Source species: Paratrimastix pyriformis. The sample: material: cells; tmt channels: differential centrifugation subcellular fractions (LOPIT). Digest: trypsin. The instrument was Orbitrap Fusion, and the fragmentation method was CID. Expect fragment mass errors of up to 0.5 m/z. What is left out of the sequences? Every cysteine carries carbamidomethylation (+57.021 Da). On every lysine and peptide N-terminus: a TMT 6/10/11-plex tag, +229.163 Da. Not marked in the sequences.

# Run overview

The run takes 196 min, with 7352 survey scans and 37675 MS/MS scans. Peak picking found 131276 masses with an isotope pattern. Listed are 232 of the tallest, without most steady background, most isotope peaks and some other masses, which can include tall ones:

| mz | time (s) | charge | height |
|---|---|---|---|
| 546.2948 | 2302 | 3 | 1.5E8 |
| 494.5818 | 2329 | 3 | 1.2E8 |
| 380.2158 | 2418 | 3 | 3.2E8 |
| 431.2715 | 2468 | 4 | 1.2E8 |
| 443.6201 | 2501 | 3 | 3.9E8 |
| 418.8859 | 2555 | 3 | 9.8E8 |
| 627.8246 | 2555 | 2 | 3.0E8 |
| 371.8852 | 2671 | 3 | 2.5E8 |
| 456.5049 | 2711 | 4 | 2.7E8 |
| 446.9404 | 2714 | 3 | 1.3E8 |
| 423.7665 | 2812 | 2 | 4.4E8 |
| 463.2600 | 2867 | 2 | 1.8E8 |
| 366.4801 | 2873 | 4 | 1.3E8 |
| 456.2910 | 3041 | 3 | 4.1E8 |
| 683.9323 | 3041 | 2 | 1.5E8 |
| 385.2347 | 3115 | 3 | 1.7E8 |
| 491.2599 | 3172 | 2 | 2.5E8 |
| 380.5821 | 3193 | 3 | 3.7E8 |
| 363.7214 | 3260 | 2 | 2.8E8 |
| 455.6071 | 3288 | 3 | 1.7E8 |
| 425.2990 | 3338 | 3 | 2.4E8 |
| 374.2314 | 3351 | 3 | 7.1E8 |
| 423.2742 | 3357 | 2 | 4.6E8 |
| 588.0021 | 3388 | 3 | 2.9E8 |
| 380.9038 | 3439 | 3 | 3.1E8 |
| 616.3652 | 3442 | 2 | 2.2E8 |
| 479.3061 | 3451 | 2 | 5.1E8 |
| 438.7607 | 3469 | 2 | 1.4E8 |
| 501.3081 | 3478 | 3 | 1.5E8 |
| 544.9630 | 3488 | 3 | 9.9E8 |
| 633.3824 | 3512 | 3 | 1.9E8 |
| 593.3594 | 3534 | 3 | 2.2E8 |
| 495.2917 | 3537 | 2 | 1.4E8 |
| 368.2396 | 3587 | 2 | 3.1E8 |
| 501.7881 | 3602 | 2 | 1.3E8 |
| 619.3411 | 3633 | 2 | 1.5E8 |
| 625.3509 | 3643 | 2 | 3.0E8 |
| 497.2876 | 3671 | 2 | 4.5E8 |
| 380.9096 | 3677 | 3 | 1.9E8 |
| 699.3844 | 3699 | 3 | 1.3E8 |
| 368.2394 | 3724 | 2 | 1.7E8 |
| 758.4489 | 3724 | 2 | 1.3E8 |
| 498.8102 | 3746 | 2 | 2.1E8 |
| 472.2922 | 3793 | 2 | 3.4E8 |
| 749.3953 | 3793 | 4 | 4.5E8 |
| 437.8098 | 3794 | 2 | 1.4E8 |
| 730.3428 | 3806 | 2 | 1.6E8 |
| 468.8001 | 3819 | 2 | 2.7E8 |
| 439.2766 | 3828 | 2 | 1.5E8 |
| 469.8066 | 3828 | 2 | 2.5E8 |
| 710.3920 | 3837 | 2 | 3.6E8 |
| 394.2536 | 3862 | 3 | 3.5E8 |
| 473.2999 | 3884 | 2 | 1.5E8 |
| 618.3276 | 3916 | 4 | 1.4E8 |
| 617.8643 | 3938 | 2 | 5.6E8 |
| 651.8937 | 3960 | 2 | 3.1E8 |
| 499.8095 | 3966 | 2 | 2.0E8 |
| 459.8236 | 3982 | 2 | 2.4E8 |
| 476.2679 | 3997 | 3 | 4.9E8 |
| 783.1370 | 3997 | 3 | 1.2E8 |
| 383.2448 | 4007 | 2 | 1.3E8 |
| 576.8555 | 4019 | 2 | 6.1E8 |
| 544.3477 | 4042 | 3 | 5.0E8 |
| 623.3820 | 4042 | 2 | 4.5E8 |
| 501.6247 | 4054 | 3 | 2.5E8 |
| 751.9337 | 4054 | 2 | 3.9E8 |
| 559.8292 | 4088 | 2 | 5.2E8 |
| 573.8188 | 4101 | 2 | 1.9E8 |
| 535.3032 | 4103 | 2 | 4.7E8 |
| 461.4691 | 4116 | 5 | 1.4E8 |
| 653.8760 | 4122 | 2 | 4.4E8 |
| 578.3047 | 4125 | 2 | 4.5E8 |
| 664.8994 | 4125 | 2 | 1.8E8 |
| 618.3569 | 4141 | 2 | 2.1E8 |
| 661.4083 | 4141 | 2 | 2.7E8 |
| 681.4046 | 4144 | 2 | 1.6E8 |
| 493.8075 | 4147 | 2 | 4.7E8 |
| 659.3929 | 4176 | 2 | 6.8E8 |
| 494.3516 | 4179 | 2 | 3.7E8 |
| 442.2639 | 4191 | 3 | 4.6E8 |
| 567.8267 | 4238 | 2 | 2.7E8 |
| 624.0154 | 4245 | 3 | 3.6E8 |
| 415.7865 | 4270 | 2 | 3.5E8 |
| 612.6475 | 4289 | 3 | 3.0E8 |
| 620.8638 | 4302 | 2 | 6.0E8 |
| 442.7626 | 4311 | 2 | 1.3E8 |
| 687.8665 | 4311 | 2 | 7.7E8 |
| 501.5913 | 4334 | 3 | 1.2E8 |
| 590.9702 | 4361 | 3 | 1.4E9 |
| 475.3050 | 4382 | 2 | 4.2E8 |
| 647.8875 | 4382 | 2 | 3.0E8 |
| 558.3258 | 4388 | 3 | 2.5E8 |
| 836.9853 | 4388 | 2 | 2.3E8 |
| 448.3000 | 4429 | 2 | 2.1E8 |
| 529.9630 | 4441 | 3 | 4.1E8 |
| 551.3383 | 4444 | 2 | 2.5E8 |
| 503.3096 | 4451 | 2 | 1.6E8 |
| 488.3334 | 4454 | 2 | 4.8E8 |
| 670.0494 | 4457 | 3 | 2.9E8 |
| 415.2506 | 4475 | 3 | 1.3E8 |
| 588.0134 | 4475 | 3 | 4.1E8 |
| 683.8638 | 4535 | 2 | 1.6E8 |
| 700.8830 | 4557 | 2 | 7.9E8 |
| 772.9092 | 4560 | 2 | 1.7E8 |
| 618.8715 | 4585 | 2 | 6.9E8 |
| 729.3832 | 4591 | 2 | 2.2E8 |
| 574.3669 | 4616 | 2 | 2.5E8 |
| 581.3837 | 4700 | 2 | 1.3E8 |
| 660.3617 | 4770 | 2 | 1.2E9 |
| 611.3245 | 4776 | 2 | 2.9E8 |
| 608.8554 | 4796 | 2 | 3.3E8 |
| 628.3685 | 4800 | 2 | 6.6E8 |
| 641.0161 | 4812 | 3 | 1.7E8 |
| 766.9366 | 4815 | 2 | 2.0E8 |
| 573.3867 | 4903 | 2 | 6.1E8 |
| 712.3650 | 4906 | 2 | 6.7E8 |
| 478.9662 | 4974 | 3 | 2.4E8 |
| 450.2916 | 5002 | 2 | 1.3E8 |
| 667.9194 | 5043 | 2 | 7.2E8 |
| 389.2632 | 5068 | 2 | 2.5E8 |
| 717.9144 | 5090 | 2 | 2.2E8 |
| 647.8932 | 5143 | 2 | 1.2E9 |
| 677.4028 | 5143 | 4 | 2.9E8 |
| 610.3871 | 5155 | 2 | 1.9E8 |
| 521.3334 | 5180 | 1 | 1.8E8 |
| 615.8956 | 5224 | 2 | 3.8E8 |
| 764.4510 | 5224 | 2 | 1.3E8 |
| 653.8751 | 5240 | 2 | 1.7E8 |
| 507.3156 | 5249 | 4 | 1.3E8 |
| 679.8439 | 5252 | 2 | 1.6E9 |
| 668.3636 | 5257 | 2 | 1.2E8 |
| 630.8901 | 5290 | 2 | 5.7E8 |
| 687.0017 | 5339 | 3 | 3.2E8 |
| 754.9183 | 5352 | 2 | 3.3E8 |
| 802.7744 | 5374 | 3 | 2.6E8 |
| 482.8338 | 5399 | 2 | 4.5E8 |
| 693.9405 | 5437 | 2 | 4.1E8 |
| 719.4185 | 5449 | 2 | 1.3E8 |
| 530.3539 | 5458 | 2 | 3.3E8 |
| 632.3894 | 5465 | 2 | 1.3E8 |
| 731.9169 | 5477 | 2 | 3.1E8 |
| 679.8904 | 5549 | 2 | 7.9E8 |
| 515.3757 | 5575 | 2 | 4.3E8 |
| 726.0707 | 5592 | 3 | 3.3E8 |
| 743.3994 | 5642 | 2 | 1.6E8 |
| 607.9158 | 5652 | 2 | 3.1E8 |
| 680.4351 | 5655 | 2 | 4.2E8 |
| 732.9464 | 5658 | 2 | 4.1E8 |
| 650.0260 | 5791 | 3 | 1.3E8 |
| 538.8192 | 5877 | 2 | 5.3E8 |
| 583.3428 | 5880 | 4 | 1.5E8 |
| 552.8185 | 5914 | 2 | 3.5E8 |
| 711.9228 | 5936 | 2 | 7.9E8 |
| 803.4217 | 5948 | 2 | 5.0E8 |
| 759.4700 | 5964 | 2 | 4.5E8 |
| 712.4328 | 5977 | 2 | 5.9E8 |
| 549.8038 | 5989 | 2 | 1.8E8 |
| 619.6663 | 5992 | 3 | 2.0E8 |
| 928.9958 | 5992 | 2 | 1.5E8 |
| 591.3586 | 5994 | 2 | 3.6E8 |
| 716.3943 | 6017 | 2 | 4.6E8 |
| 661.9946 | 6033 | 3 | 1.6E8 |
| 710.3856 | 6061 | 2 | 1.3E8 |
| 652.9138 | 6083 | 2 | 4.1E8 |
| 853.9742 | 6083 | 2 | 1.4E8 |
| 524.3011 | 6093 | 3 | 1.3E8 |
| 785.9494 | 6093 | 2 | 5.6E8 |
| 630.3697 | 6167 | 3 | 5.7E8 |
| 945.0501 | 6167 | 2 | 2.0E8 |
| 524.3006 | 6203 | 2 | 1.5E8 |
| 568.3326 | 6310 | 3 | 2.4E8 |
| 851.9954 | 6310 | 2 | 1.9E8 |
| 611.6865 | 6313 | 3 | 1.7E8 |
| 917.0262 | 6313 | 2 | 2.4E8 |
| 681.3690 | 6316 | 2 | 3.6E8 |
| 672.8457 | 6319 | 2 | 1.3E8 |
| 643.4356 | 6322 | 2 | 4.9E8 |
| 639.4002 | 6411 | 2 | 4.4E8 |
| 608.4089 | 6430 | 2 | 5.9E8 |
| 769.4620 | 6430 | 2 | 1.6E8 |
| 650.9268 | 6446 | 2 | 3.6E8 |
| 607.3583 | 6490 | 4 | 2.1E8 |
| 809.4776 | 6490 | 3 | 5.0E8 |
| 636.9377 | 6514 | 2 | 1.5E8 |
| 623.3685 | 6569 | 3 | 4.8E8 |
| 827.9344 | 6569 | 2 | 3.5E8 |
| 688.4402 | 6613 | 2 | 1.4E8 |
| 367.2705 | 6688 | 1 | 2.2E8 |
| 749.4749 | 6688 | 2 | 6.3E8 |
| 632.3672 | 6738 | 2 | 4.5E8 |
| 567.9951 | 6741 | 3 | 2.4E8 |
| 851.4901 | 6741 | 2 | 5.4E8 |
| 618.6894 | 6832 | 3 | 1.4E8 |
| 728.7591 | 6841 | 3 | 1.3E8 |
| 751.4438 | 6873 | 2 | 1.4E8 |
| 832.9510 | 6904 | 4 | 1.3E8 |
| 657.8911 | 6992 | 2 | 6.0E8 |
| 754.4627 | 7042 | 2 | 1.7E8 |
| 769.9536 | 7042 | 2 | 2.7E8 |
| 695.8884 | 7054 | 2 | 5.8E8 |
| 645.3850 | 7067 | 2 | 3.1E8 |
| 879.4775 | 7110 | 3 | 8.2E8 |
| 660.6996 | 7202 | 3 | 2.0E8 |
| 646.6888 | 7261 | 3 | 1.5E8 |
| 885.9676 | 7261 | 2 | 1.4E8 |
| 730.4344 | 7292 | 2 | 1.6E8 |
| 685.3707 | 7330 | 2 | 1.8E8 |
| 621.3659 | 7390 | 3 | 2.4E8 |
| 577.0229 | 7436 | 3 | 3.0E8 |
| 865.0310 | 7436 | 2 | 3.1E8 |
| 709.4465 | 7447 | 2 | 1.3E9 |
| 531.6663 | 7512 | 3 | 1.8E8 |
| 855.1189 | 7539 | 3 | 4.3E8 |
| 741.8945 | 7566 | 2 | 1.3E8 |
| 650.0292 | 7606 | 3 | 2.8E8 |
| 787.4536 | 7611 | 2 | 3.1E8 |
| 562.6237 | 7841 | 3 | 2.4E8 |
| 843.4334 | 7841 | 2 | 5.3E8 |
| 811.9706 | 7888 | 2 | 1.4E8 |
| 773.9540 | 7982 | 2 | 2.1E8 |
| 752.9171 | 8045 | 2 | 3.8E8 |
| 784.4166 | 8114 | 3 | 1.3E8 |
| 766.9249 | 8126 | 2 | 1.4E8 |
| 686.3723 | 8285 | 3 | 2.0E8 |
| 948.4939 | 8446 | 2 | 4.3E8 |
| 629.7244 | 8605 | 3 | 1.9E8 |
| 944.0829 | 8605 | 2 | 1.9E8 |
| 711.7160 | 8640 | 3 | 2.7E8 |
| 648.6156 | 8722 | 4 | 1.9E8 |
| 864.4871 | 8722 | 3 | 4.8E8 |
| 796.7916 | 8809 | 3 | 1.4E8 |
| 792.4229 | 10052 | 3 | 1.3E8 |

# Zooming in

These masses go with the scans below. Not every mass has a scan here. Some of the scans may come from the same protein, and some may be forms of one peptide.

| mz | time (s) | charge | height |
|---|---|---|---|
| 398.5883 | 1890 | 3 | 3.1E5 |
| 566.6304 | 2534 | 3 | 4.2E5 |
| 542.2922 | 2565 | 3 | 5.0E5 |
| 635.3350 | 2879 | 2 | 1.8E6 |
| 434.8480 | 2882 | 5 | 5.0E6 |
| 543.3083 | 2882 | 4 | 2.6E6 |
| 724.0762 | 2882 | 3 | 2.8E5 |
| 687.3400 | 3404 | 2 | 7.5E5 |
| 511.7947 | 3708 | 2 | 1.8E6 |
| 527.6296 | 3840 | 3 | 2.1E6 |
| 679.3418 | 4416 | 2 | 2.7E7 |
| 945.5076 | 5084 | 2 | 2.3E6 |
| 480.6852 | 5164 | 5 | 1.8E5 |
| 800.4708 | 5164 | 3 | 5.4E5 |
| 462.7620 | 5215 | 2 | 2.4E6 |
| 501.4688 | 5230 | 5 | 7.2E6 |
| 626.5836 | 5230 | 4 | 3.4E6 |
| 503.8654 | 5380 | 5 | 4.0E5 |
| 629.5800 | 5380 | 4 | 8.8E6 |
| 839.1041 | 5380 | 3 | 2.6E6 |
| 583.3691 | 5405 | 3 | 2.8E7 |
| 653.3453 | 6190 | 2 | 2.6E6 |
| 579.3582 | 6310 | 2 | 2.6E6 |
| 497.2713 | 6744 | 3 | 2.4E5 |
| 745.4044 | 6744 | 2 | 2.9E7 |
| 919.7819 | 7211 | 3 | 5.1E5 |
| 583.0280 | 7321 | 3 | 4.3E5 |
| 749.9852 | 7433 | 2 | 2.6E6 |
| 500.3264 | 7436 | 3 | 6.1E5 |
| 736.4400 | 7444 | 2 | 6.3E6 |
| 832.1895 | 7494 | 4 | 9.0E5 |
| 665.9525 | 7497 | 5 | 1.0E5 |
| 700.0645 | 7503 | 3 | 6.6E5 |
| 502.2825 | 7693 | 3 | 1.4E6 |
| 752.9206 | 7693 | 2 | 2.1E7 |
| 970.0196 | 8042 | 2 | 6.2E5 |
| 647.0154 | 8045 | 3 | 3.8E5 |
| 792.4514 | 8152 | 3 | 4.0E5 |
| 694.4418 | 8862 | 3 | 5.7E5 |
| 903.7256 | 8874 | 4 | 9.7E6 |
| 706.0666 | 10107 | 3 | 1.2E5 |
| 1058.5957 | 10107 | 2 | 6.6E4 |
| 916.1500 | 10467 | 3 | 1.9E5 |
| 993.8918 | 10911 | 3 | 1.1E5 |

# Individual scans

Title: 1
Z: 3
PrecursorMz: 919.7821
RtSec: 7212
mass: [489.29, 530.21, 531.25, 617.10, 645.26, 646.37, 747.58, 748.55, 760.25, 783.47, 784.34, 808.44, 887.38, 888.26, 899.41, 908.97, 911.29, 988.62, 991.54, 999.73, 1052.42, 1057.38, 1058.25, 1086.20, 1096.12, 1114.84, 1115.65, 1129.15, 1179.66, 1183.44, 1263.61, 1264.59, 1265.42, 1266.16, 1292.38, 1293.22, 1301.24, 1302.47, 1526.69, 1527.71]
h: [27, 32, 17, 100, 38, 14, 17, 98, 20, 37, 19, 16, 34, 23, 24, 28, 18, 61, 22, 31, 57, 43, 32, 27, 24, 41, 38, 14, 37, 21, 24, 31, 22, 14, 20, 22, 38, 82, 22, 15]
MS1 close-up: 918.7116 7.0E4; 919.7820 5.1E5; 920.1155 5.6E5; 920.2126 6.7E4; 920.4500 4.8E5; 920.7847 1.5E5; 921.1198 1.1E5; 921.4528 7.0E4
What it could be:
1. FQYDTYTDFDKDDDEILR (90%)
Matched peaks: {"y8++": 617.10, "b13++": 1057.38, "b14++": 1114.84, "y5": 645.26, "b4": 783.47, "y4": 530.21, "b12++": 999.73, "b8": 1263.61, "b17++": 1292.38, "y6": 760.25, "b4 13C": 784.34, "y5 13C": 646.37}

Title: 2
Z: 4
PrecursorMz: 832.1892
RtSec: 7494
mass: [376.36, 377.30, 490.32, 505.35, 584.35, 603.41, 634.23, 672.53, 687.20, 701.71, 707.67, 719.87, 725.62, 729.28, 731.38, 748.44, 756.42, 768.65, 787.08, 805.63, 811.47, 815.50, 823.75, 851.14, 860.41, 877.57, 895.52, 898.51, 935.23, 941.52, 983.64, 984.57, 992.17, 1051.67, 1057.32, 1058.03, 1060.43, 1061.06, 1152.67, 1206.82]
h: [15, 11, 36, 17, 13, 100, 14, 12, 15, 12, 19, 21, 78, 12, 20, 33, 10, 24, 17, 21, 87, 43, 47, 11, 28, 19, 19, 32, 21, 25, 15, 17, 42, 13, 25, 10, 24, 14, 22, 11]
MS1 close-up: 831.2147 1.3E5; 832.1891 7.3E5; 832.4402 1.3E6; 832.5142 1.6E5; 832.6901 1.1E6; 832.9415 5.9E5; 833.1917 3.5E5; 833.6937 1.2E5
What it could be:
1. LIQFLTNFHNDKEDEQFNEEK (99%)
Matched peaks: {"b16+++": 811.47, "b14+++": 725.62, "y12++": 992.17, "y4": 748.44, "b18+++": 898.51, "b19+++": 941.52, "b15+++": 768.65, "y13++": 1060.43, "y11++": 935.23, "y4-NH3 or b4": 731.38, "y10++ or y5-H2O": 877.57, "y5": 895.52, "y13+++": 707.67, "y2": 505.35, "b11++": 787.08, "b13+++": 687.20, "y1": 376.36, "y13-H2O++": 1051.67, "b3": 584.35, "b9++": 672.53, "b8": 1206.82, "y14+++": 756.42}

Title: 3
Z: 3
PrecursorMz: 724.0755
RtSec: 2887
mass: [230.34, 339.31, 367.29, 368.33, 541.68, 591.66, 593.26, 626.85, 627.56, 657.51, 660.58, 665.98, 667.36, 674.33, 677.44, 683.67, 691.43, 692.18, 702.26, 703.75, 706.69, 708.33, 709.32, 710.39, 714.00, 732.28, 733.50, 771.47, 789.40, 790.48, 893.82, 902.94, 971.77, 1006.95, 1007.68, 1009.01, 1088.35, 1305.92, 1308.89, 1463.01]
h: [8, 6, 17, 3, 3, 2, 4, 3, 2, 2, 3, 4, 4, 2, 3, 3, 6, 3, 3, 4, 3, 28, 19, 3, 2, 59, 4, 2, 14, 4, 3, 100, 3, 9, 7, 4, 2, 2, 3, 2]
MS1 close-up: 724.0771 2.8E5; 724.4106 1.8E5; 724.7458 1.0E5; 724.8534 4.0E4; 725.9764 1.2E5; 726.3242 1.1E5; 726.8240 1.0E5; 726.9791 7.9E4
What it could be:
1. HPEDPIAVHRPTGTGK (99%)
Matched peaks: {"y15++": 902.94, "y12++": 732.28, "b4": 708.33, "b1": 367.29, "y6": 789.40, "a1": 339.31, "b10++": 691.43, "b3": 593.26, "b1 13C": 368.33, "y8++": 541.68, "y10++": 626.85, "y6-H2O": 771.47}

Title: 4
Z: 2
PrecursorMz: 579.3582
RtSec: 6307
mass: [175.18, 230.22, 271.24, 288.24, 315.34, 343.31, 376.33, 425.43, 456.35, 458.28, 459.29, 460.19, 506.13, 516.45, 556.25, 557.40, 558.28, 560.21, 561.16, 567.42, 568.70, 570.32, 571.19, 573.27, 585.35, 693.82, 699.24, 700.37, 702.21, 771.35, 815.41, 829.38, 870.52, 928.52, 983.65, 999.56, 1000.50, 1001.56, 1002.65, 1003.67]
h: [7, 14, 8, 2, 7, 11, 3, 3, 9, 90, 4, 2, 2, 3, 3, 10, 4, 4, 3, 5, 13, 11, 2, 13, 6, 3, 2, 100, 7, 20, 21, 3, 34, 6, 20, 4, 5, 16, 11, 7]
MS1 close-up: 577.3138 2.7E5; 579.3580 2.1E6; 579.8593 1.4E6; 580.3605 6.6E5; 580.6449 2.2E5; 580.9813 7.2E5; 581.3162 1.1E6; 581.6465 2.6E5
What it could be:
1. LLEDAVLR (99%)
Matched peaks: {"b4": 700.37, "y4": 458.28, "b6": 870.52, "y7": 815.41, "b5": 771.35, "b7": 983.65, "y5": 573.27, "b1": 343.31, "parent-H2O++": 570.32, "a3": 557.40, "b2": 456.35, "y2-NH3": 271.24, "y1": 175.18, "y6": 702.21, "a1": 315.34, "b3": 585.35, "b3-H2O": 567.42, "y4 13C": 459.29, "y5-NH3": 556.25, "y2": 288.24}

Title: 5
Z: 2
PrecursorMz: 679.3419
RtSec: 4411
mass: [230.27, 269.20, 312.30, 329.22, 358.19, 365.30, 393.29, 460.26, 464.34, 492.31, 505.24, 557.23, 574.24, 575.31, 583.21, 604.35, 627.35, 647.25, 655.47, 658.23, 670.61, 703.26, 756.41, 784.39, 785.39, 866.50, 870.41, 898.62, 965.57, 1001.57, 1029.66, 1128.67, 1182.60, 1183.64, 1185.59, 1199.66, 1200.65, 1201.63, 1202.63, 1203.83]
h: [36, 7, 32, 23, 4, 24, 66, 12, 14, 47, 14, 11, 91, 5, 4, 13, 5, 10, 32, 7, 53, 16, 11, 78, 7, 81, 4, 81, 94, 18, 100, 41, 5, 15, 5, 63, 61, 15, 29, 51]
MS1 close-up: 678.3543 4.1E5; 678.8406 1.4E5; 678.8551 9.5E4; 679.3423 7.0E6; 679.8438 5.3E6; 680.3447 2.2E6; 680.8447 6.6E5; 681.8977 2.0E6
What it could be:
1. YVYENMPGR (99%)
Matched peaks: {"b6": 1029.66, "y8": 965.57, "y5": 574.24, "y7": 866.50, "b5": 898.62, "b4": 784.39, "b1": 393.29, "parent-H2O++": 670.61, "b2": 492.31, "b3": 655.47, "a1": 365.30, "y3": 329.22, "a6": 1001.57, "y6": 703.26, "b8": 1183.64, "a2": 464.34, "y4": 460.26, "y5-NH3": 557.23, "a4": 756.41, "b4 13C": 785.39, "y5 13C": 575.31, "a3": 627.35, "a5": 870.41}

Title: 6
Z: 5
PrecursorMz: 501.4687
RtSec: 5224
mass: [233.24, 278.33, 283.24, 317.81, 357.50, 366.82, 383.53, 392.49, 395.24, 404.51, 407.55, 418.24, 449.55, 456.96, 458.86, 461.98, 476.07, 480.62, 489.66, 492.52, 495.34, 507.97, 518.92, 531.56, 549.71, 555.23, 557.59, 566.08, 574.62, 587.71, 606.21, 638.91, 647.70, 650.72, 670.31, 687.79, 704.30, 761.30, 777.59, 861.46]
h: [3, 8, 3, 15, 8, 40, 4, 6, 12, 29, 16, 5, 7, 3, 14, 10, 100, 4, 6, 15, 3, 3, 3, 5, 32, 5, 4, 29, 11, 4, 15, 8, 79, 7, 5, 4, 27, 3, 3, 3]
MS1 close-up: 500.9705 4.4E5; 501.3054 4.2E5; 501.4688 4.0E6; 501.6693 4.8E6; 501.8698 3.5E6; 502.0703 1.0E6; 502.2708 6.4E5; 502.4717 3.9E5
What it could be:
1. KPEHFLYFAELDHNER (99%)
Matched peaks: {"b4++": 476.07, "y10++": 647.70, "b5++": 549.71, "y9++": 566.08, "y11++": 704.30, "b3++": 407.55, "y8++": 492.52, "b6++ or b11-H2O+++": 606.21, "b10+++": 574.62, "y4++": 278.33, "y3": 418.24, "y4": 555.23, "y5": 670.31, "y12++": 777.59}

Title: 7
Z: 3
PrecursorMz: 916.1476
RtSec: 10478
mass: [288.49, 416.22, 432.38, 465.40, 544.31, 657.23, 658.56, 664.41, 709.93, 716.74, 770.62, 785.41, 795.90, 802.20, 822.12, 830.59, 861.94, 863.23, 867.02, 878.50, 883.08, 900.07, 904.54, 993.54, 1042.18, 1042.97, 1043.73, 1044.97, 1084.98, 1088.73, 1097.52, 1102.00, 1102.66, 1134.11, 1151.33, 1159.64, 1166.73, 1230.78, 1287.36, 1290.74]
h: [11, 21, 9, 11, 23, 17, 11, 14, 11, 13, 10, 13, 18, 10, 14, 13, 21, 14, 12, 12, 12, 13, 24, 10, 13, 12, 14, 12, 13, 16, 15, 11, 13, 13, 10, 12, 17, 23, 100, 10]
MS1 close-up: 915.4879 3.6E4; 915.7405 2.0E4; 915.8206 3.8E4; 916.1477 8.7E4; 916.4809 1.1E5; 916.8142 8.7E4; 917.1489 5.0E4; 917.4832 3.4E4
What it could be: no reliable match

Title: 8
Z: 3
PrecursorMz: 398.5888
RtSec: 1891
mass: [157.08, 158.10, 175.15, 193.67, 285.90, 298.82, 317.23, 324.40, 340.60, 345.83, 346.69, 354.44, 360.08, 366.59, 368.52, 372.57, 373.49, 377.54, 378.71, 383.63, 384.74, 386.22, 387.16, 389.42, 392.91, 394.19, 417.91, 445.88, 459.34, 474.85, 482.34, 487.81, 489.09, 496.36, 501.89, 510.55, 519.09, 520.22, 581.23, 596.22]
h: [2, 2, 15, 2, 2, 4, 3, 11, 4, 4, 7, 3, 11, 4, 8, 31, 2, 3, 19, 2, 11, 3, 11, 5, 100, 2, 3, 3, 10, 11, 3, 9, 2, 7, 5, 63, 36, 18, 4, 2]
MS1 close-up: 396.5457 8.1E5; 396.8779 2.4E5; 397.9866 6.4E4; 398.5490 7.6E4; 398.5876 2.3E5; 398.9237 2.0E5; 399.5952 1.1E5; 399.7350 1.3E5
What it could be:
1. RIVHVNAR (55%)
Matched peaks: {"parent-H2O+++": 392.91, "b7++": 510.55, "y1": 175.15, "b6++": 474.85, "y3": 360.08, "y4": 459.34, "b4++": 368.52, "y5++": 298.82, "b1": 386.22, "b2-NH3": 482.34, "b5++": 417.91, "y1-NH3": 158.10, "y5": 596.22}

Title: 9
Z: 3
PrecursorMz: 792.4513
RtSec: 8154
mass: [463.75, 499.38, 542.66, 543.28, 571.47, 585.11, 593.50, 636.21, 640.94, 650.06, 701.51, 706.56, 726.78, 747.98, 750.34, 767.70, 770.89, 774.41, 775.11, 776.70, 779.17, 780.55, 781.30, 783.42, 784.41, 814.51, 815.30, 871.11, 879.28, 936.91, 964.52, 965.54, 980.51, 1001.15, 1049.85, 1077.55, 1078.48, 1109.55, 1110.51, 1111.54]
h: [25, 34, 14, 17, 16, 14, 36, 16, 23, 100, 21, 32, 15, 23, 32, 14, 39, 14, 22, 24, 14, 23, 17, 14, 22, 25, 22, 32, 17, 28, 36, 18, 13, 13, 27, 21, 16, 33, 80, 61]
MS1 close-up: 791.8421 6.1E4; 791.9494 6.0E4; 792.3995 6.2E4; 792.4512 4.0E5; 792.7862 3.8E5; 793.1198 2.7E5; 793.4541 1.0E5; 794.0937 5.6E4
What it could be:
1. GGKPQASTLISELMSLER (99%)
Matched peaks: {"b9++": 650.06, "b8++": 593.50, "y8": 964.52, "b6++": 499.38, "b10++": 706.56, "b11++": 750.34, "b13++": 871.11, "b14++": 936.91, "b12++": 814.51, "b5++": 463.75, "b9-H2O++": 640.94, "b4-H2O or y14-H2O++": 780.55, "y9": 1077.55, "b3": 701.51, "y8 13C": 965.54, "y9 13C": 1078.48, "b6-NH3 or b15++": 980.51}

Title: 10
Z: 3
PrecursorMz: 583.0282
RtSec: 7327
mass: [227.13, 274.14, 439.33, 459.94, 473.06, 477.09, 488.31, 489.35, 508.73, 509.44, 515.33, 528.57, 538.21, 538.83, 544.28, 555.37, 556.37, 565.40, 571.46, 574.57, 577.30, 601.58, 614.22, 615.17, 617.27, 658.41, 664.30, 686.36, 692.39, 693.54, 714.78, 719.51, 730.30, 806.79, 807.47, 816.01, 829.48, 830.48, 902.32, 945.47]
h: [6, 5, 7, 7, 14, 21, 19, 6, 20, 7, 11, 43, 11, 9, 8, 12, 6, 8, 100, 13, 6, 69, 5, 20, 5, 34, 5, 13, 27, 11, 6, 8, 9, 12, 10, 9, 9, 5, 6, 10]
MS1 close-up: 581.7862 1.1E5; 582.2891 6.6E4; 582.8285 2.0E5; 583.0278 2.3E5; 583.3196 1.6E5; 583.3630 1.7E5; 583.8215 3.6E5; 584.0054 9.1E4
What it could be:
1. LLVHPEVIETLVR (99%)
Matched peaks: {"y9++": 528.57, "b4": 692.39, "y4": 488.31, "b3": 555.37, "b4 13C": 693.54, "y7": 829.48, "y6": 730.30, "b6++": 459.94, "b7++": 509.44, "y4 13C": 489.35, "parent-H2O+++": 577.30, "y5": 617.27, "y2": 274.14, "y7 13C": 830.48}

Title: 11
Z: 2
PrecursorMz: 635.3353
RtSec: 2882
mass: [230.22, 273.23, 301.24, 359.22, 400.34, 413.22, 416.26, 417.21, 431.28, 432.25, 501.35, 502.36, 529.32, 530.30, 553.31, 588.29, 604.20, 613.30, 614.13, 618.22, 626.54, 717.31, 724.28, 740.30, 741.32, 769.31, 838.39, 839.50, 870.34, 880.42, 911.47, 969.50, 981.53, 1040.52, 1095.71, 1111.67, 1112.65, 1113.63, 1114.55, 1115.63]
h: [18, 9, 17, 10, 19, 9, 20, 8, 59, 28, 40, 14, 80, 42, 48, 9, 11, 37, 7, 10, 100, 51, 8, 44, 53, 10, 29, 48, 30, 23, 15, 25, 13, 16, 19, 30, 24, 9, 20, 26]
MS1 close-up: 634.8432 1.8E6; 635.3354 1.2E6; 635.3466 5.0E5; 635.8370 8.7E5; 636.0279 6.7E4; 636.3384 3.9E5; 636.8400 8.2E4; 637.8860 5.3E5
What it could be:
1. AVTSEYTNR (99%)
Matched peaks: {"parent-H2O++": 626.54, "b5": 717.31, "y4": 553.31, "b3": 501.35, "y7": 870.34, "y8": 969.50, "b6": 880.42, "b2": 400.34, "b8": 1095.71, "b1": 301.24, "b3 13C": 502.36, "b7": 981.53, "y6": 769.31, "a1": 273.23, "b4": 588.29}

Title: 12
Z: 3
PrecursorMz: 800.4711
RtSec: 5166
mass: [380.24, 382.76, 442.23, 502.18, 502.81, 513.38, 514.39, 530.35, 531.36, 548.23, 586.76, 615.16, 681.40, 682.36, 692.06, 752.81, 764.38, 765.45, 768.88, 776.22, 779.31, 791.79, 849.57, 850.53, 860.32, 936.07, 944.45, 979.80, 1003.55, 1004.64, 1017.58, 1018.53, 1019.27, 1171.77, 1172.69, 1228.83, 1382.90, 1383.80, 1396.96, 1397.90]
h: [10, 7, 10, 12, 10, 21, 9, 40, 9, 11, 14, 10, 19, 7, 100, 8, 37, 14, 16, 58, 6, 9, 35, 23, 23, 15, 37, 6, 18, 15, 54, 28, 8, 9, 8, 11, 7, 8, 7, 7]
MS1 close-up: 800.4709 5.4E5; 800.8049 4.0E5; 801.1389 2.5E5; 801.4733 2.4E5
What it could be:
1. LVAPAPAPAPGGPAPAAPHPGK (90%)
Matched peaks: {"y13++": 692.06, "y15++": 776.22, "b9": 1017.58, "y3": 530.35, "y19++": 944.45, "y5": 764.38, "b7": 849.57, "b9 13C": 1018.53, "y17++": 860.32, "b7 13C": 850.53, "b3": 513.38, "b5": 681.40, "y8": 1003.55, "y8 13C": 1004.64, "b11++ or y10++": 586.76, "y5 13C": 765.45, "y8++": 502.18, "y11 or b12": 1228.83, "b2": 442.23, "y11++ or b12++": 615.16, "y3 13C": 531.36, "b11 or y10": 1171.77, "b3 13C": 514.39, "y13 13C": 1383.80, "b14 13C": 1397.90, "y5++": 382.76, "y13": 1382.90, "b5 13C": 682.36, "b14": 1396.96, "y20++": 979.80}

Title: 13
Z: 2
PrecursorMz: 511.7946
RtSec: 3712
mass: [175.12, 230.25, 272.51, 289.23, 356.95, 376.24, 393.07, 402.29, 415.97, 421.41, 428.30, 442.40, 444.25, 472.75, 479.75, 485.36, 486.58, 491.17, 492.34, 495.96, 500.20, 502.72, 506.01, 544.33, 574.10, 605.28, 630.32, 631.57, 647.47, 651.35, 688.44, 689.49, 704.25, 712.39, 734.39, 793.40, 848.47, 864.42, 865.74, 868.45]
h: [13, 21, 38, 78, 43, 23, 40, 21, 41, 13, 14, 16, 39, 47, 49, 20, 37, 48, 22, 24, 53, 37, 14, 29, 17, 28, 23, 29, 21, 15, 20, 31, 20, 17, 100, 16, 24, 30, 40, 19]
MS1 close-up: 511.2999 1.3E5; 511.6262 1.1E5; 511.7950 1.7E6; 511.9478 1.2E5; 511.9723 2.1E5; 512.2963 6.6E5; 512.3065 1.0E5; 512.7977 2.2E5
What it could be:
1. YVLEGGR (65%)
Matched peaks: {"b4": 734.39, "y3": 289.23, "b1": 393.07, "parent-H2O++": 502.72, "b3": 605.28, "b6": 848.47, "y6": 630.32, "y1": 175.12}

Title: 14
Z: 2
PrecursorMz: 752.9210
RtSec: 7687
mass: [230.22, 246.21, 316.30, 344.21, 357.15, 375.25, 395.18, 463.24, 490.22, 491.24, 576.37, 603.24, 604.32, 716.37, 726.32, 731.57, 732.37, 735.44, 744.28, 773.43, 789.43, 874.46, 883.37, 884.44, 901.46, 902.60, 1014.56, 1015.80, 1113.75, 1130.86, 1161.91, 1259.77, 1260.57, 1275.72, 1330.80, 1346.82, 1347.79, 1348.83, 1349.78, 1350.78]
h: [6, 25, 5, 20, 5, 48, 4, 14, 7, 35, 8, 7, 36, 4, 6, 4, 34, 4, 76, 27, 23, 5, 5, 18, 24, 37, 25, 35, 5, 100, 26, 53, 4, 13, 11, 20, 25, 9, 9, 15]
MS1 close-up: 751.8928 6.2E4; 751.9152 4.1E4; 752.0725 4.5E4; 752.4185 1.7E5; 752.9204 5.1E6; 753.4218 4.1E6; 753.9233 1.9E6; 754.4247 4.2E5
What it could be:
1. NFIQGLIDEAR (99%)
Matched peaks: {"b8": 1130.86, "parent-H2O++": 744.28, "b9": 1259.77, "y3": 375.25, "b6": 902.60, "b3": 604.32, "b2": 491.24, "b7": 1015.80, "b4": 732.37, "y7": 773.43, "y9": 1014.56, "y2": 246.21, "y8": 901.46, "b5": 789.43, "b1": 344.21, "y8-NH3": 884.44, "a2": 463.24, "b10": 1330.80, "a3": 576.37, "y4": 490.22, "y5": 603.24, "b8-NH3": 1113.75, "a1": 316.30, "y8-H2O": 883.37, "y3-H2O": 357.15, "y6": 716.37, "b9 13C": 1260.57}

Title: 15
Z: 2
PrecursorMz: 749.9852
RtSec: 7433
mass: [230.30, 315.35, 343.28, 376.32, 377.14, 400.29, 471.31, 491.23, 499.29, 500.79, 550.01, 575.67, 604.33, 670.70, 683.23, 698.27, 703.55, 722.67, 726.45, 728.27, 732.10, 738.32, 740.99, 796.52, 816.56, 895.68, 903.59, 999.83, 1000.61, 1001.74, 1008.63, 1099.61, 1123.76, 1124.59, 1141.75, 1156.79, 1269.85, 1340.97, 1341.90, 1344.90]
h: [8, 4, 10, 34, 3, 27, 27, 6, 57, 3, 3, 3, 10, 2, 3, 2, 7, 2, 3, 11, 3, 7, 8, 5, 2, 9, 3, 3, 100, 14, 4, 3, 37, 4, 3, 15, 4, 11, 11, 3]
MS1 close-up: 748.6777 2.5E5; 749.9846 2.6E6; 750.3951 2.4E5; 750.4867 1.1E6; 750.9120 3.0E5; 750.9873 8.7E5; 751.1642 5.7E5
What it could be:
1. LGVPSLVIDK (99%)
Matched peaks: {"y7": 1000.61, "b3": 499.29, "b9": 1123.76, "y1": 376.32, "b2": 400.29, "a3": 471.31, "y9": 1156.79, "y7 13C": 1001.74, "y3": 604.33, "b1": 343.28, "b7": 895.68, "parent-H2O++": 740.99, "y4": 703.55, "y2": 491.23, "b6": 796.52, "b8": 1008.63, "a1": 315.35, "b9 13C": 1124.59, "y6": 903.59, "y8": 1099.61, "y7++": 500.79, "y1 13C": 377.14, "y5": 816.56}

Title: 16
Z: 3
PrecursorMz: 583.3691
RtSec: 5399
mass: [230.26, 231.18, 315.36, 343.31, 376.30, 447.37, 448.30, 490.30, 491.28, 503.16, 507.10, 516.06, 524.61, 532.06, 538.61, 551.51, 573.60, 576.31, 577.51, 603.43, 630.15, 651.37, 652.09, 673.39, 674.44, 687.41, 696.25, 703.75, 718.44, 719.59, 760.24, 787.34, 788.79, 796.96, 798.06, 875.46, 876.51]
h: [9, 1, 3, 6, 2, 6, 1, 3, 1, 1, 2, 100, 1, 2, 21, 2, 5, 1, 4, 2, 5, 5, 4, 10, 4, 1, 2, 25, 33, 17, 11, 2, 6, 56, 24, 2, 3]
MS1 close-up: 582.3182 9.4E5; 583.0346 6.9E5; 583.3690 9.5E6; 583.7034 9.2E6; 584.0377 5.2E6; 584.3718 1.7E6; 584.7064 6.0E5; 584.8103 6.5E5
What it could be:
1. IFIDKPEAK (99%)
Matched peaks: {"y5++": 516.06, "b4": 718.44, "y8++": 703.75, "b5++": 538.61, "b4 13C": 719.59, "y4": 673.39, "b1": 343.31, "y2": 447.37, "y7++": 630.15, "y6++": 573.60, "b7++": 651.37, "parent-H2O+++": 577.51, "y4 13C": 674.44, "a1": 315.36, "b2": 490.30, "b3": 603.43, "y1": 376.30, "y2 13C": 448.30, "b2 13C": 491.28}

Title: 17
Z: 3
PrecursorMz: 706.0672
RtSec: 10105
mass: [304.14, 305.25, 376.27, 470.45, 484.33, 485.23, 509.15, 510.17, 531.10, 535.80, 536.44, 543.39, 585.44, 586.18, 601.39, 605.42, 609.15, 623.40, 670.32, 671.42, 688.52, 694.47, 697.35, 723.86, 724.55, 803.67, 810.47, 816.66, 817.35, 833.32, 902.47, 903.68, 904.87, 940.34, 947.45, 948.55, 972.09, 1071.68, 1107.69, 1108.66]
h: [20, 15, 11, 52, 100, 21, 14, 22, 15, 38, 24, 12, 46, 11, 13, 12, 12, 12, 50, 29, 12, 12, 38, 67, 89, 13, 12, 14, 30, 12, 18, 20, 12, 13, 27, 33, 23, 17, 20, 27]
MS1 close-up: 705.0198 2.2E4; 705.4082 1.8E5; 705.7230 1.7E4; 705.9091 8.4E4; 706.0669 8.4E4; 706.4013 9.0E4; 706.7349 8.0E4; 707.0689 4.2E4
What it could be:
1. SLLGPIEMVNYWPIVR (90%)
Matched peaks: {"y4": 484.33, "b11++": 723.86, "b7++": 470.45, "y5": 670.32, "b9++": 585.44, "b8++": 535.80, "b5": 697.35, "b12++": 817.35, "y5 13C": 671.42, "y7": 947.45, "y4 13C": 485.23, "b6": 810.47, "y6": 833.32, "b3": 543.39}

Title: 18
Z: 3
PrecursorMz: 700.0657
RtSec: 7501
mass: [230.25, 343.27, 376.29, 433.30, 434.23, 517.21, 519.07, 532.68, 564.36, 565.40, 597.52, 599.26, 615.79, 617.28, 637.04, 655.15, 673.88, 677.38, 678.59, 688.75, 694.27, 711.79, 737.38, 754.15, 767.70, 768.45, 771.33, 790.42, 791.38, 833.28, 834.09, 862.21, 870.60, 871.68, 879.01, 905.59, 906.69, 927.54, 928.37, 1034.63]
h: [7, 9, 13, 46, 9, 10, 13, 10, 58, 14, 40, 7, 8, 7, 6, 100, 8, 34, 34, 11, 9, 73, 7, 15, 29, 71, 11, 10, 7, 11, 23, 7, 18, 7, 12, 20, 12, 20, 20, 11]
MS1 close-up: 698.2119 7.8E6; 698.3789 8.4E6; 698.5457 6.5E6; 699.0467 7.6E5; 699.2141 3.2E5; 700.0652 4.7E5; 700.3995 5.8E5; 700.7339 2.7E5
What it could be:
1. IPSMIVGHEDLLMGK (99%)
Matched peaks: {"b10++": 655.15, "b11++": 711.79, "y3": 564.36, "y2": 433.30, "b9++": 597.52, "y4": 677.38, "y6": 905.59, "b7": 927.54, "b6": 870.60, "y3 13C": 565.40, "y1": 376.29, "y6 13C": 906.69, "b5": 771.33, "b13++": 833.28, "y7": 1034.63, "y5": 790.42, "b8++": 532.68, "y2 13C": 434.23, "parent-H2O+++": 694.27, "b1": 343.27, "b6 13C": 871.68, "b14++": 862.21}

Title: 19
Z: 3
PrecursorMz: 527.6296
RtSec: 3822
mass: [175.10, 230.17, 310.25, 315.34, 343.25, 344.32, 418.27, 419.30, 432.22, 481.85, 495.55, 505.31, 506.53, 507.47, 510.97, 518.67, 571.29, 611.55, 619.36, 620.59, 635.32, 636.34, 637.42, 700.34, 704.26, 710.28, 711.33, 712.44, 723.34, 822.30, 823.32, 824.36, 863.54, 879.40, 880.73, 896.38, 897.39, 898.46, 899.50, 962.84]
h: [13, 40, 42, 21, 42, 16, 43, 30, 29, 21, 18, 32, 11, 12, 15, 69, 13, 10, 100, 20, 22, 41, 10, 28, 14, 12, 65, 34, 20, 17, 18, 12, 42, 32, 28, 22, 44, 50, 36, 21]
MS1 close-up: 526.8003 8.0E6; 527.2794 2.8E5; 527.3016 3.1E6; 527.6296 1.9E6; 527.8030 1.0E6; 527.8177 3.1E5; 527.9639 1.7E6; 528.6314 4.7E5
What it could be:
1. TPAGSGYVPPHLR (55%)
Matched peaks: {"y5": 619.36, "b7": 863.54, "y5++": 310.25, "b7++": 432.22, "b6": 700.34, "b8++": 481.85, "b12++": 704.26, "y1": 175.10}

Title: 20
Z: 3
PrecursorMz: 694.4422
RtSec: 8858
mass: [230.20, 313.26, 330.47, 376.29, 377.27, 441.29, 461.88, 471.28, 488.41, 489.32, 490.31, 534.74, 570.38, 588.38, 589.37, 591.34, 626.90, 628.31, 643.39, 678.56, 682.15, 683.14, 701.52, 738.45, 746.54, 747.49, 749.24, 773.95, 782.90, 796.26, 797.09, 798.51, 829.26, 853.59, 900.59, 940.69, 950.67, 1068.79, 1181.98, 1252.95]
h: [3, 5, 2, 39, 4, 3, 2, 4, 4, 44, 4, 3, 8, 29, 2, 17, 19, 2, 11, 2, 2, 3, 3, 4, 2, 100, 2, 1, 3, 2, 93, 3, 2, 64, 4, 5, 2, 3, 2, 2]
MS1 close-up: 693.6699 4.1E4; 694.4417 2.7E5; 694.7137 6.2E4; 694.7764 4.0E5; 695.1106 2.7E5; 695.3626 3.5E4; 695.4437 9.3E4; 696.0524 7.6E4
What it could be:
1. TALQPSIQIAQLVLK (99%)
Matched peaks: {"b12++": 747.49, "b13++": 797.09, "b14++": 853.59, "y2": 489.32, "y1": 376.29, "y3": 588.38, "b10++": 626.90, "b9++": 591.34, "b4": 643.39, "y3-H2O": 570.38, "b7": 940.69, "b12-H2O++": 738.45, "y6": 900.59, "y1 13C": 377.27, "y2 13C": 490.31, "y4": 701.52, "b8": 1068.79, "b8++": 534.74, "b7-H2O++": 461.88, "b11-H2O++": 682.15, "y3 13C": 589.37}

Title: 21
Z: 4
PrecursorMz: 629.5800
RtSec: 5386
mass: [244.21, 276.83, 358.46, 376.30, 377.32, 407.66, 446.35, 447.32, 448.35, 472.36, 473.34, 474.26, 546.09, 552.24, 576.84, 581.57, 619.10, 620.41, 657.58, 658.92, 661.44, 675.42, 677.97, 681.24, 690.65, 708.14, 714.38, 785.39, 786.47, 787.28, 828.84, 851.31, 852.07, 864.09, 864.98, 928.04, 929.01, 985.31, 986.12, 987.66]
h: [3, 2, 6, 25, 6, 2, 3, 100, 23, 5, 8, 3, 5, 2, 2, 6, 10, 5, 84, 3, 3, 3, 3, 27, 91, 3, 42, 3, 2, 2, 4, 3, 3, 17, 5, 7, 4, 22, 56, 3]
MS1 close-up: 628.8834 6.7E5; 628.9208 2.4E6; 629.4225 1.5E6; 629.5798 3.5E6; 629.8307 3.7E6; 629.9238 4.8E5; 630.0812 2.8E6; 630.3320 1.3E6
What it could be:
1. HNAYVEFADEHIAQDVAK (99%)
Matched peaks: {"y2": 447.32, "b16+++": 690.65, "b15+++": 657.58, "b17+++": 714.38, "y1": 376.30, "y2 13C": 448.35, "b15++": 985.31, "b13++": 864.09, "b14+++": 619.10, "b14++": 928.04, "y1 13C": 377.32, "y9++": 620.41, "b6++": 472.36, "y10++": 677.97, "y4": 661.44, "b3": 552.24, "b3++": 276.83}

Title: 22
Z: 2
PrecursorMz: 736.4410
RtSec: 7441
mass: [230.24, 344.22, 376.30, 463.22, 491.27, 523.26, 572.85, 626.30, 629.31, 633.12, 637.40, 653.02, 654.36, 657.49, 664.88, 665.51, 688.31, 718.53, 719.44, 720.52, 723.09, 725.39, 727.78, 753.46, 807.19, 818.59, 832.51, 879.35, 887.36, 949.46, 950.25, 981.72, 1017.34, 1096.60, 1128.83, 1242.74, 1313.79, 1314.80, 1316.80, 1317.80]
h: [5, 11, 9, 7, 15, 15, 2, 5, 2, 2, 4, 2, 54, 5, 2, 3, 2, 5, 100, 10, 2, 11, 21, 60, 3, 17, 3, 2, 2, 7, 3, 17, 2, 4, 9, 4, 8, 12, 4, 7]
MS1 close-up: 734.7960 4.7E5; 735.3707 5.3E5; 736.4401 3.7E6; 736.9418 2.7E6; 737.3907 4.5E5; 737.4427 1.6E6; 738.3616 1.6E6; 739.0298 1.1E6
What it could be:
1. NFYVPVFK (99%)
Matched peaks: {"y4": 719.44, "b4": 753.46, "b3": 654.36, "parent-H2O++": 727.78, "y5": 818.59, "y6": 981.72, "y2": 523.26, "b2": 491.27, "b1": 344.22, "a4": 725.39, "y4 13C": 720.52, "y7": 1128.83, "y1": 376.30, "a2": 463.22, "b6": 949.46, "a3": 626.30, "b7": 1096.60, "b3-NH3": 637.40, "b5-H2O": 832.51}

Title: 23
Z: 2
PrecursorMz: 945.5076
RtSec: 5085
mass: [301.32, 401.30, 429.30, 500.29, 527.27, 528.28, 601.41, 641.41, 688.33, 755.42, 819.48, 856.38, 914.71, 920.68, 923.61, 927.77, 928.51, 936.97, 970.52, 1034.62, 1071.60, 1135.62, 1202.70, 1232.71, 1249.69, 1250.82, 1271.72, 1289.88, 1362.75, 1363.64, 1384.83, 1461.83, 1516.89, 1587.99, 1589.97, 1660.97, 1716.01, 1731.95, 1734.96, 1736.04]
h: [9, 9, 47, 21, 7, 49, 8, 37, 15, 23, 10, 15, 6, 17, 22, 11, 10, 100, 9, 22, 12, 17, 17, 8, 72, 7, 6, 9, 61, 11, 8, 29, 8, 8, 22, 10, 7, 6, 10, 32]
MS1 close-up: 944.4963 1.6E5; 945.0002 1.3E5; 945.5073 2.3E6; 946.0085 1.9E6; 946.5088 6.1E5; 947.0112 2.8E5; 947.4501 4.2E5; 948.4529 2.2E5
What it could be: unknown

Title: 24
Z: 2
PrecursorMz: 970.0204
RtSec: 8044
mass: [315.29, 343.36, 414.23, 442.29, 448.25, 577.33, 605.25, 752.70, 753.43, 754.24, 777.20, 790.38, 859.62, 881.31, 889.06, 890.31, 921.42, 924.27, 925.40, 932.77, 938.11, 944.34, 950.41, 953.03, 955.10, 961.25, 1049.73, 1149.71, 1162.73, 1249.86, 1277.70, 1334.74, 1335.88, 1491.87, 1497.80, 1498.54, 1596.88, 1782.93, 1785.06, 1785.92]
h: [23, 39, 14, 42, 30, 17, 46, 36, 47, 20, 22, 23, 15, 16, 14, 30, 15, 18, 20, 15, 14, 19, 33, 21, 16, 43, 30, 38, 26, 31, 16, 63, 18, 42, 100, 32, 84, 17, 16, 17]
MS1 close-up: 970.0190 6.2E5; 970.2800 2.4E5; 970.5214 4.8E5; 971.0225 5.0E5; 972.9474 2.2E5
What it could be:
1. IVYGQCVLSLEWSR (99%)
Matched peaks: {"y12": 1497.80, "y13": 1596.88, "y11": 1334.74, "b3": 605.25, "parent-H2O++": 961.25, "b11": 1491.87, "b2": 442.29, "b1": 343.36, "y9": 1149.71, "b6": 950.41, "b9": 1249.86, "y3": 448.25, "y7": 890.31, "b7": 1049.73, "b8": 1162.73, "a1": 315.29, "b5": 790.38, "y6": 777.20, "y11 13C": 1335.88, "y4": 577.33, "y10": 1277.70, "b6-H2O": 932.77, "a2": 414.23}

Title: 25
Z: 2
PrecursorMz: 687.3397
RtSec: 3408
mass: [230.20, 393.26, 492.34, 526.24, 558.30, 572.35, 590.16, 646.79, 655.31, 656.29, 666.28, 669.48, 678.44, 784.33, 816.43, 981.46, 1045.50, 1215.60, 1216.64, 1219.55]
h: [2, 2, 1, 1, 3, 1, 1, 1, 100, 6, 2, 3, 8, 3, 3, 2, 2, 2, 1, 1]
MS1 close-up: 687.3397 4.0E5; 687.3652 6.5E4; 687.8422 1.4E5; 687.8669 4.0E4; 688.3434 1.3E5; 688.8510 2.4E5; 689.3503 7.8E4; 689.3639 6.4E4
Against scan 5, the neutral mass is about 16.00 Da heavier. Recurring here: that scan's b1, b2, b3 and b4. Shifted by that mass: scan 5's b6 to 1045.50.
What it could be:
1. YVYENM[+15.9949]PGR (99%)
Matched peaks: {"b3": 655.31, "parent-H2O++": 678.44, "b3 13C": 656.29, "b4": 784.33, "b1": 393.26, "b6": 1045.50, "b2": 492.34}

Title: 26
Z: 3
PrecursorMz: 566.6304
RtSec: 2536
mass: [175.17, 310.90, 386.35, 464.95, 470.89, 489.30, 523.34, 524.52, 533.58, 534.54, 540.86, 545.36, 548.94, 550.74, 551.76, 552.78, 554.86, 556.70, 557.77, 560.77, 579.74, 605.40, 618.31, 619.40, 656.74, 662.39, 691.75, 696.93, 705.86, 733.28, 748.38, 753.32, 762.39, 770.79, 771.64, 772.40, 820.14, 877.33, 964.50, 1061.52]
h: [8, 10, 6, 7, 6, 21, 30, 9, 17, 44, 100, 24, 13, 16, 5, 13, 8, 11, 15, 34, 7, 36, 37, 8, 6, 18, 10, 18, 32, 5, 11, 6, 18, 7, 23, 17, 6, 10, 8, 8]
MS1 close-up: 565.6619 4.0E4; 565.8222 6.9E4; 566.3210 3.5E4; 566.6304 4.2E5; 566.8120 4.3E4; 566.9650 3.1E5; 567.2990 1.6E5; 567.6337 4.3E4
What it could be:
1. RPGPPSGSDENSLR (99%)
Matched peaks: {"b9++": 540.86, "y5": 618.31, "b10++": 605.40, "parent-H2O+++": 560.77, "b12++": 705.86, "b3-NH3": 523.34, "y4": 489.30, "b13++": 762.39, "b11++": 662.39, "b12-H2O++": 696.93, "y8": 877.33, "b3-NH3 13C": 524.52, "y10": 1061.52, "y1": 175.17, "y9": 964.50, "y11++": 579.74, "y13++": 656.74, "y7": 820.14, "b13-H2O++": 753.32, "b1": 386.35, "y6": 733.28}

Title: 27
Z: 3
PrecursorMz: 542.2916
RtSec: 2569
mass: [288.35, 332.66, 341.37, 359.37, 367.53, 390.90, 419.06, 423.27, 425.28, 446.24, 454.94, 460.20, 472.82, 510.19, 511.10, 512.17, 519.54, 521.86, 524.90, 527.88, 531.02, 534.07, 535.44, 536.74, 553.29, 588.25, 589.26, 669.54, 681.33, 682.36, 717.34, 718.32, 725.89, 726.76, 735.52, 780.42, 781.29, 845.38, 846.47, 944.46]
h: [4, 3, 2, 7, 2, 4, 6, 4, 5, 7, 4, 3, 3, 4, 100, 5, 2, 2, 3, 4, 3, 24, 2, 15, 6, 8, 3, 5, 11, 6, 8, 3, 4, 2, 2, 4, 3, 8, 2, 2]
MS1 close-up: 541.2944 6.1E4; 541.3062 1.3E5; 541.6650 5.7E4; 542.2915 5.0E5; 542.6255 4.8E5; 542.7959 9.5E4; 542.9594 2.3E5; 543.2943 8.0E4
What it could be:
1. ETQEQVQQHLR (99%)
Matched peaks: {"b7++": 536.74, "y5": 681.33, "b3": 588.25, "b5": 845.38, "b4": 717.34, "y5 13C": 682.36, "y4": 553.29, "y3": 425.28, "y6": 780.42, "y6++": 390.90, "y7++": 454.94, "b10++": 725.89, "b2": 460.20, "b4 13C": 718.32, "b6++": 472.82, "y6 13C": 781.29, "b3 13C": 589.26, "b5 13C": 846.47, "b6": 944.46}

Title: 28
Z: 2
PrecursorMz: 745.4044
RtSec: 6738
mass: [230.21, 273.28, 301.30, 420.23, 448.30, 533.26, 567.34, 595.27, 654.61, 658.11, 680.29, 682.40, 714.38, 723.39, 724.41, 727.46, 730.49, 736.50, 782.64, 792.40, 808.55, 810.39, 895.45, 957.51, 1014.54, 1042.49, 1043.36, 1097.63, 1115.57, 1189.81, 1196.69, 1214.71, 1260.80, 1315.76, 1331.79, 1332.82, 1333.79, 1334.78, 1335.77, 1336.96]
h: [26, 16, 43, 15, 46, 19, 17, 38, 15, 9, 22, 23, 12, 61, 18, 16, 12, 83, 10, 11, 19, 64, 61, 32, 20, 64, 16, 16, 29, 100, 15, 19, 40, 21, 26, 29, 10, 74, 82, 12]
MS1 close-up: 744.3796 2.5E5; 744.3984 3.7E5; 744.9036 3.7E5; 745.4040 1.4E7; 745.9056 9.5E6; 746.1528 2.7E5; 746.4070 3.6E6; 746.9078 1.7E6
What it could be:
1. AFFSQFGTVTR (99%)
Matched peaks: {"y10": 1189.81, "parent-H2O++": 736.50, "y9": 1042.49, "b5": 810.39, "y8": 895.45, "b2": 448.30, "b1": 301.30, "b3": 595.27, "b6": 957.51, "b8": 1115.57, "b4": 682.40, "y6": 680.29, "b10": 1315.76, "b7": 1014.54, "y5": 533.26, "y7": 808.55, "b9": 1214.71, "a3": 567.34, "y9 13C": 1043.36, "a1": 273.28, "b8-H2O": 1097.63, "a2": 420.23, "b9-H2O": 1196.69, "b5-H2O": 792.40}

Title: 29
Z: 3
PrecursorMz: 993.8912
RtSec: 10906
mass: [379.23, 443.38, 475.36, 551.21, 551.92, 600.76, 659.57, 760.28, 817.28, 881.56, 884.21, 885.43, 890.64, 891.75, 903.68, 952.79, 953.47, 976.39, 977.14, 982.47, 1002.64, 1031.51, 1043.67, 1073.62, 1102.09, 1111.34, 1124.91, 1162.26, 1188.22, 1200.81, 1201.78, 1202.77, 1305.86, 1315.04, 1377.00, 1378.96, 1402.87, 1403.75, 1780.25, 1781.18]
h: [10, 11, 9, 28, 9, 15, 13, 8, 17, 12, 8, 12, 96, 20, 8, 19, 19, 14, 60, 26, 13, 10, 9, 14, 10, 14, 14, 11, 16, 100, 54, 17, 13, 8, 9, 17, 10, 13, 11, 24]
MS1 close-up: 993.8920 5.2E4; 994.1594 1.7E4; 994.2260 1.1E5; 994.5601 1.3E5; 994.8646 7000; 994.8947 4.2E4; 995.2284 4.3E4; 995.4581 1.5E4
What it could be:
1. ACDLITVVVPPALPAAMTIGTAIAQTR (90%)
Matched peaks: {"b9": 1200.81, "y18++": 890.64, "b9 13C": 1201.78, "y6": 659.57, "b26++": 1403.75, "b7": 1002.64, "y18-H2O++": 881.56, "b6-H2O": 885.43, "b2-H2O": 443.38, "y18": 1780.25, "y10": 1031.51, "y4": 475.36, "b11-H2O": 1377.00, "y7": 760.28, "b6": 903.68}

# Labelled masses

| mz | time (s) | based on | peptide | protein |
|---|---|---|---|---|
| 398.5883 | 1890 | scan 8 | RIVHVNAR (uncertain) | Eukaryotic translation initiation factor (A0ABQ8UW51), if the peptide is right |
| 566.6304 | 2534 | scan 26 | RPGPPSGSDENSLR | Eukaryotic translation initiation factor (A0ABQ8UW51) |
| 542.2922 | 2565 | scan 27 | ETQEQVQQHLR | GED domain-containing protein (A0ABQ8UPG4) |
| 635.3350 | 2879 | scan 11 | AVTSEYTNR | Cation-transporting ATPase (A0ABQ8UPB3) |
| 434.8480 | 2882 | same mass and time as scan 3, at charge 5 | HPEDPIAVHRPTGTGK | Hexosyltransferase (A0ABQ8U6T3) |
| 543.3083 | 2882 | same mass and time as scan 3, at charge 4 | HPEDPIAVHRPTGTGK | Hexosyltransferase (A0ABQ8U6T3) |
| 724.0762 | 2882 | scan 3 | HPEDPIAVHRPTGTGK | Hexosyltransferase (A0ABQ8U6T3) |
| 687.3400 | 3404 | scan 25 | YVYENM[+15.9949]PGR | Hexosyltransferase (A0ABQ8U6T3) |
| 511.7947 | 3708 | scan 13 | YVLEGGR (uncertain) | Cation-transporting ATPase (A0ABQ8UPB3), if the peptide is right |
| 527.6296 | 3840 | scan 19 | TPAGSGYVPPHLR (uncertain) | Eukaryotic translation initiation factor (A0ABQ8UW51), if the peptide is right |
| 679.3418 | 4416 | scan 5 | YVYENMPGR | Hexosyltransferase (A0ABQ8U6T3) |
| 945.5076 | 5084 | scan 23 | unknown | - |
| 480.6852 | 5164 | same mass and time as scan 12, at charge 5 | LVAPAPAPAPGGPAPAAPHPGK | DUF590 family protein (A0ABQ8UHW4) |
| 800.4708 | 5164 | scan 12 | LVAPAPAPAPGGPAPAAPHPGK | DUF590 family protein (A0ABQ8UHW4) |
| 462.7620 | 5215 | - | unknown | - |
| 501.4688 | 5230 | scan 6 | KPEHFLYFAELDHNER | Hexosyltransferase (A0ABQ8U6T3) |
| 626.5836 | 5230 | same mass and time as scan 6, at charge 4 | KPEHFLYFAELDHNER | Hexosyltransferase (A0ABQ8U6T3) |
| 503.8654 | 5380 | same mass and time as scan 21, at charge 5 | HNAYVEFADEHIAQDVAK | FHA domain-interacting nucleolar phosphoprotein (A0ABQ8UUE3) |
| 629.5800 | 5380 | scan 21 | HNAYVEFADEHIAQDVAK | FHA domain-interacting nucleolar phosphoprotein (A0ABQ8UUE3) |
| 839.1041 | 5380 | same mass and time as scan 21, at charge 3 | HNAYVEFADEHIAQDVAK | FHA domain-interacting nucleolar phosphoprotein (A0ABQ8UUE3) |
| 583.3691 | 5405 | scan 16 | IFIDKPEAK | Eukaryotic translation initiation factor (A0ABQ8UW51) |
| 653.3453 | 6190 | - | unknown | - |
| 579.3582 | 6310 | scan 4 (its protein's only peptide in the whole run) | LLEDAVLR | Aldose reductase B (A0ABQ8UNY3) (rests on one peptide) |
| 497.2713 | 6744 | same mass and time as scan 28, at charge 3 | AFFSQFGTVTR | FHA domain-interacting nucleolar phosphoprotein (A0ABQ8UUE3) |
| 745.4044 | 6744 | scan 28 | AFFSQFGTVTR | FHA domain-interacting nucleolar phosphoprotein (A0ABQ8UUE3) |
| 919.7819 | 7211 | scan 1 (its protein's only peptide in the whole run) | FQYDTYTDFDKDDDEILR | E3 ubiquitin-protein ligase (A0ABQ8UVT3) (rests on one peptide) |
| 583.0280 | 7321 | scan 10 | LLVHPEVIETLVR | Calcium-binding protein 39 (A0ABQ8UNK6) |
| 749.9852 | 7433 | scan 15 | LGVPSLVIDK | DUF590 family protein (A0ABQ8UHW4) |
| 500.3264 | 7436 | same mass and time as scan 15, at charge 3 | LGVPSLVIDK | DUF590 family protein (A0ABQ8UHW4) |
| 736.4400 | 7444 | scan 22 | NFYVPVFK | Glycoside hydrolase family 25 protein (A0ABQ8UC13) |
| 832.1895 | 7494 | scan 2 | LIQFLTNFHNDKEDEQFNEEK | Calcium-binding protein 39 (A0ABQ8UNK6) |
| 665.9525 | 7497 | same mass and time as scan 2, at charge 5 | LIQFLTNFHNDKEDEQFNEEK | Calcium-binding protein 39 (A0ABQ8UNK6) |
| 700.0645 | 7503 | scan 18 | IPSMIVGHEDLLMGK | Hexosyltransferase (A0ABQ8U6T3) |
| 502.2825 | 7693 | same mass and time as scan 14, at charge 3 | NFIQGLIDEAR | Glycoside hydrolase family 25 protein (A0ABQ8UC13) |
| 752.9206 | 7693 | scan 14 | NFIQGLIDEAR | Glycoside hydrolase family 25 protein (A0ABQ8UC13) |
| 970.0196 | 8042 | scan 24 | IVYGQCVLSLEWSR | Eukaryotic translation initiation factor (A0ABQ8UW51) |
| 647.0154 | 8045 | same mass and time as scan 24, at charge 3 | IVYGQCVLSLEWSR | Eukaryotic translation initiation factor (A0ABQ8UW51) |
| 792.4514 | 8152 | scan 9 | GGKPQASTLISELMSLER | GED domain-containing protein (A0ABQ8UPG4) |
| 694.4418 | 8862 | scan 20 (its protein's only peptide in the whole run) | TALQPSIQIAQLVLK | 26S proteasome non-ATPase regulatory subunit 4 (A0ABQ8USA9) (rests on one peptide) |
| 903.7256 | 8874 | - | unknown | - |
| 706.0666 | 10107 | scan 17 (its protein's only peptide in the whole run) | SLLGPIEMVNYWPIVR | Uncharacterized protein (A0ABQ8U8N2) (rests on one peptide) |
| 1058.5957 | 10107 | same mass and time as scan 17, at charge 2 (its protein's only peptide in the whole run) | SLLGPIEMVNYWPIVR | Uncharacterized protein (A0ABQ8U8N2) (rests on one peptide) |
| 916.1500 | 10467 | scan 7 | unknown | - |
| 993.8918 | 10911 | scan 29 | ACDLITVVVPPALPAAMTIGTAIAQTR | Cation-transporting ATPase (A0ABQ8UPB3) |

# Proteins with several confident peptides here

- Scans 2 and 10: 2 peptides of Calcium-binding protein 39 (PAPYR_3009, A0ABQ8UNK6). These scans cover residues 119-131 and 301-321 of its 331 residues.
- Scans 3, 5, 6, 18 and 25: 4 peptides of Hexosyltransferase (PAPYR_10040, A0ABQ8U6T3). These scans cover residues 184-192, 253-267 and 313-344 of its 344 residues.
- Scans 9 and 27: 2 peptides of GED domain-containing protein (PAPYR_2511, A0ABQ8UPG4). These scans cover residues 544-561 and 1076-1086 of its 1112 residues.
- Scans 11 and 29: 2 peptides of Cation-transporting ATPase (PAPYR_2461, A0ABQ8UPB3). These scans cover residues 486-512 and 673-681 of its 1042 residues. Scan 13 may belong here too.
- Scans 12 and 15: 2 peptides of DUF590 family protein (PAPYR_6385, A0ABQ8UHW4). These scans cover residues 515-536 and 561-570 of its 1007 residues.
- Scans 14 and 22: 2 peptides of Glycoside hydrolase family 25 protein (PAPYR_7846, A0ABQ8UC13). These scans cover residues 25-32 and 124-134 of its 209 residues.
- Scans 16, 24 and 26: 3 peptides of Eukaryotic translation initiation factor (PAPYR_2185, A0ABQ8UW51). These scans cover residues 96-104, 222-235 and 295-308 of its 311 residues. Scans 8 and 19 may belong here too.
- Scans 21 and 28: 2 peptides of FHA domain-interacting nucleolar phosphoprotein (PAPYR_1339, A0ABQ8UUE3). These scans cover residues 80-90 and 104-121 of its 260 residues.